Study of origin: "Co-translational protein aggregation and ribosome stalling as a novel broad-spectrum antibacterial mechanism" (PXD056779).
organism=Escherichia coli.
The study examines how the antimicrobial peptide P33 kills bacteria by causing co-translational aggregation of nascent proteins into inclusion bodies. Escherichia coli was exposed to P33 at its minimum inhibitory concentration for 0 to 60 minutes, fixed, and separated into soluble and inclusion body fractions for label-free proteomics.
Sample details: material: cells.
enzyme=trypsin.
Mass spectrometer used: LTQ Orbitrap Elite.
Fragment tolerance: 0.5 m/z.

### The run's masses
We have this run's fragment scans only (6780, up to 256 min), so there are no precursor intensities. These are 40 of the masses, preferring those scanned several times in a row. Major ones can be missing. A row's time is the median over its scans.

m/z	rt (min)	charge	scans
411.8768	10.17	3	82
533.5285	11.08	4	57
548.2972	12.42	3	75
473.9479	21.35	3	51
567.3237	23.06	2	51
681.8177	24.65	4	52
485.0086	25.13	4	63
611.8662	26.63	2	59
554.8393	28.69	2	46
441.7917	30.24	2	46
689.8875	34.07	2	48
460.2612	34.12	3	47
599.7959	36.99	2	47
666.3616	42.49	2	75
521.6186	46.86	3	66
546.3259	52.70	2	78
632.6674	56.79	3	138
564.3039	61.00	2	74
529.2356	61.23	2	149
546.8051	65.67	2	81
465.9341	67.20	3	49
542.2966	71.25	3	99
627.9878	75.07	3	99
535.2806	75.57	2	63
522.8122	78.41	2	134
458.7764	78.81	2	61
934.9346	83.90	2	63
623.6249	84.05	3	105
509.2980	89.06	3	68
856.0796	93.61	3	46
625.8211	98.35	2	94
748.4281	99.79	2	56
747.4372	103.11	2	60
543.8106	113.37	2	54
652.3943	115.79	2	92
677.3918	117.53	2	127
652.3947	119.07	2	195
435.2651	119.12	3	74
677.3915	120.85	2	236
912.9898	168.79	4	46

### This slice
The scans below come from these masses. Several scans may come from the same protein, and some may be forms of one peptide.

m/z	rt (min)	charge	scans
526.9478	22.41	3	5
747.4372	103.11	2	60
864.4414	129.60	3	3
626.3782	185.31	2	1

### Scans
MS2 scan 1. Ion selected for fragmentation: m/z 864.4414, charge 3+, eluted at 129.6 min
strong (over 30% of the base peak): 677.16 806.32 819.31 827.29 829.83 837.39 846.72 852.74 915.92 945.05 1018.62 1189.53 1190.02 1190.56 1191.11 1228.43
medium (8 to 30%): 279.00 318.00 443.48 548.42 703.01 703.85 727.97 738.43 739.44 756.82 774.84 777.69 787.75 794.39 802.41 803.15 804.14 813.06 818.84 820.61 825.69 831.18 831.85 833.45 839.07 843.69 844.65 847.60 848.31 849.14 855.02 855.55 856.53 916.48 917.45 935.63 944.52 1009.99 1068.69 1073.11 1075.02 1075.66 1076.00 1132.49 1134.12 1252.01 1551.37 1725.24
Putative IDs:
- VINDNFGIIEGLM[Oxidation]TTVHATTATQK selected as M+1 - 55%
- VIN[Deamidated]DNFGIIEGLM[Oxidation]TTVHATTATQK - 20%
Protein: Glyceraldehyde-3-phosphate dehydrogenase A (gapA, P0A9B4), if the peptide is right
Ion assignments, taking the likeliest candidate: 548.42: y_5; 738.43: y_14 2+; 803.15: y_15 2+; 831.18: y_23 3+; 855.55: b_8-H2O; 856.53: b_8-H2O iso1; 915.92: y_17 2+; 935.63: y_18-H2O 2+ or b_17 2+; 944.52: y_18 2+; 1075.02: y_20 2+; 1132.49: y_21 2+; 1190.02: y_22 2+

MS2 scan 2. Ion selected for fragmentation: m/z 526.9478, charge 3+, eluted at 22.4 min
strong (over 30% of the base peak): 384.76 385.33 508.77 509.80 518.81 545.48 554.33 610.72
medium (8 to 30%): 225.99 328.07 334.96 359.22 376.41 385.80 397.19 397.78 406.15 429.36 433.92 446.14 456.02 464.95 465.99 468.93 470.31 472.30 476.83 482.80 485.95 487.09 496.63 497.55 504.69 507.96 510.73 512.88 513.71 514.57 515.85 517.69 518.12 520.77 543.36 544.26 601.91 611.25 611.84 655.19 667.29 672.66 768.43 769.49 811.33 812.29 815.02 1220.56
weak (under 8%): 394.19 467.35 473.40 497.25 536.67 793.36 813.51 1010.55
Putative IDs:
- IGEELLIDMARYR - 90%
Protein: Malate dehydrogenase (A8V30_32445, A0A223HH31)
Ion assignments: 328.07: b_6 2+; 384.76: b_7 2+; 406.15: y_6 2+; 429.36: b_4; 507.96: b_9 2+; 543.36: b_10 2+; 655.19: b_6; 768.43: b_7; 769.49: b_7 iso1; 793.36: y_6-H2O; 811.33: y_6; 812.29: y_6 iso1

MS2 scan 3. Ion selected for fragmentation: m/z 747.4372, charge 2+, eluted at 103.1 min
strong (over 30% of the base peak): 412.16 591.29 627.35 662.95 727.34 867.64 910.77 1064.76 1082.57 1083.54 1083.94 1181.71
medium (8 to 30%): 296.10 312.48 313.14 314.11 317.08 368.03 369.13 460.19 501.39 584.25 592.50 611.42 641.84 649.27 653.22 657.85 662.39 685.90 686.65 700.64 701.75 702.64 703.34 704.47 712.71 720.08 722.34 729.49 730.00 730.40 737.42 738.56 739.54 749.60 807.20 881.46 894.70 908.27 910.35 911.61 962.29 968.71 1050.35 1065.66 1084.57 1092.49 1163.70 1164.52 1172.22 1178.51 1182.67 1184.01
Putative IDs:
- AVAAVN[Deamidated]GPIAQALIGK - 95%
Protein: Enolase (eno, P0A6Q1)
Ion assignments: 313.14: b_4; 317.08: y_3; 412.16: b_5; 501.39: y_5; 584.25: b_7; 591.29: y_12 2+; 611.42: y_6-H2O; 627.35: y_13 2+; 662.39: y_14 2+; 738.56: precursor-H2O 2+; 910.77: y_9; 911.61: y_9 iso1; 1064.76: b_12; 1065.66: b_12 iso1; 1082.57: y_11; 1181.71: y_12; 1182.67: y_12 iso1

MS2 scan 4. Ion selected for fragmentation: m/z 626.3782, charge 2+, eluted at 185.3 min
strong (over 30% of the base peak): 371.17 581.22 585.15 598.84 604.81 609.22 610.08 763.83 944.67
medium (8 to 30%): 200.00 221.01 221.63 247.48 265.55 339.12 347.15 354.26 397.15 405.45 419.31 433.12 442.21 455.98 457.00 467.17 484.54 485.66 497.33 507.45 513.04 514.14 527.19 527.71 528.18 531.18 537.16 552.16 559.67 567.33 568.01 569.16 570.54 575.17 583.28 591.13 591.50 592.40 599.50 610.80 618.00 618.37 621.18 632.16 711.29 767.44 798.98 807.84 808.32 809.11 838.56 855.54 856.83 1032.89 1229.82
Putative IDs:
- AIVITSRGGIHK - 35%
Protein: FMN-dependent NADH:quinone oxidoreductase (azoR, Q8X9S9), if the peptide is right
Ion assignments: 371.17: b_7 2+; 397.15: y_3 or b_4; 567.33: b_6-H2O; 585.15: b_6; 591.13: y_11 2+; 838.56: b_9-NH3 or y_8-NH3; 855.54: y_8 or b_9

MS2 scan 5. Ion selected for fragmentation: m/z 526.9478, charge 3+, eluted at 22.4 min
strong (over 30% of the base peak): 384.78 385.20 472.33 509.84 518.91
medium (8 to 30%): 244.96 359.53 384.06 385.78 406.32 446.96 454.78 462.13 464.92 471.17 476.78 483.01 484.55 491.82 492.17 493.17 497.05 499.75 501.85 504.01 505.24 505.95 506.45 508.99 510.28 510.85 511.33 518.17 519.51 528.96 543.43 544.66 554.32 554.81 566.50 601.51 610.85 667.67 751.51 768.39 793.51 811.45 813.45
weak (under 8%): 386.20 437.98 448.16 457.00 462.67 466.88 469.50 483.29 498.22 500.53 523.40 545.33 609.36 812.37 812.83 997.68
The same precursor as scan 2 and at about the same time. The peaks in common include that scan's b_7, b_7 2+, b_10 2+, y_6 and y_6 2+.
Putative IDs:
- IGEELLIDMARYR - 90%
Protein: Malate dehydrogenase (A8V30_32445, A0A223HH31)
Ion assignments: 384.78: b_7 2+; 406.32: y_6 2+; 462.67: y_7 2+; 518.91: y_8 2+; 543.43: b_10 2+; 768.39: b_7; 811.45: y_6; 812.37: y_6 iso1

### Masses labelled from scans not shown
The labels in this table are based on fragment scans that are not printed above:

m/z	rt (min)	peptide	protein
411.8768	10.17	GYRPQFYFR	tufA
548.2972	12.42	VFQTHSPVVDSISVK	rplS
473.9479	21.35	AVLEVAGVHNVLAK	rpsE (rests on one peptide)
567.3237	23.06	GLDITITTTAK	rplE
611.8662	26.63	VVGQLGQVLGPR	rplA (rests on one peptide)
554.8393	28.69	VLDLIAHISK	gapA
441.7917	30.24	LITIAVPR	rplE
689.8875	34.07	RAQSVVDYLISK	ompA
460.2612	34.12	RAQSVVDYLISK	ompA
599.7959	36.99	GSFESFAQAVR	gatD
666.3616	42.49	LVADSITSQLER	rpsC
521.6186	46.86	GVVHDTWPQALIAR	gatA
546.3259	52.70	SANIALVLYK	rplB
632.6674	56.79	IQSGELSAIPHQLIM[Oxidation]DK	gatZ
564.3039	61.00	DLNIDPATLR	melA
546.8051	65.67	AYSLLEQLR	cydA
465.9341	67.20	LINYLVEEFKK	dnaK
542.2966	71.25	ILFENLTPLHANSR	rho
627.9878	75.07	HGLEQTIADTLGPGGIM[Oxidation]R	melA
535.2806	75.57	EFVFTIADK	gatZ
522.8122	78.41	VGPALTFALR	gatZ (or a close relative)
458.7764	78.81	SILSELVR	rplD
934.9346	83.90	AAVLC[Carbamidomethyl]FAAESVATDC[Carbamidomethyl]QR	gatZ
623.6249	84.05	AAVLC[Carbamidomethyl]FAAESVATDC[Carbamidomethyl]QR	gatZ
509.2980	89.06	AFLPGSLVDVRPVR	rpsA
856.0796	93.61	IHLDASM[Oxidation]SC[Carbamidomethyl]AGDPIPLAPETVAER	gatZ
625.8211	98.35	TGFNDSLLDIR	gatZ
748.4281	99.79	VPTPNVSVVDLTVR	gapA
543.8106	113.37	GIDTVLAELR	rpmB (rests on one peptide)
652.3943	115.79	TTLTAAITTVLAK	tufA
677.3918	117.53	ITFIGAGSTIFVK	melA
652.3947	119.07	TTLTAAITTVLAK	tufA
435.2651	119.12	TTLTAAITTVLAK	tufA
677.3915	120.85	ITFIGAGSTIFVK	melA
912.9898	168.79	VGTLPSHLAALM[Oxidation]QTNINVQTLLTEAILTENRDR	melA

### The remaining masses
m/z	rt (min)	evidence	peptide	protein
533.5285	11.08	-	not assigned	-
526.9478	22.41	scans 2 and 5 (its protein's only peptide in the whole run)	IGEELLIDMARYR	Malate dehydrogenase (A0A223HH31) (rests on one peptide)
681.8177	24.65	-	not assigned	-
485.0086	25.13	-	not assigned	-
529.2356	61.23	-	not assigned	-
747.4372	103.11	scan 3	AVAAVN[Deamidated]GPIAQALIGK	eno
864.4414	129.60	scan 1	VINDNFGIIEGLM[Oxidation]TTVHATTATQK selected as M+1 (uncertain)	gapA, if the peptide is right
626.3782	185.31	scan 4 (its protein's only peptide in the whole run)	AIVITSRGGIHK (only a guess)	azoR, if the peptide is right (rests on one peptide)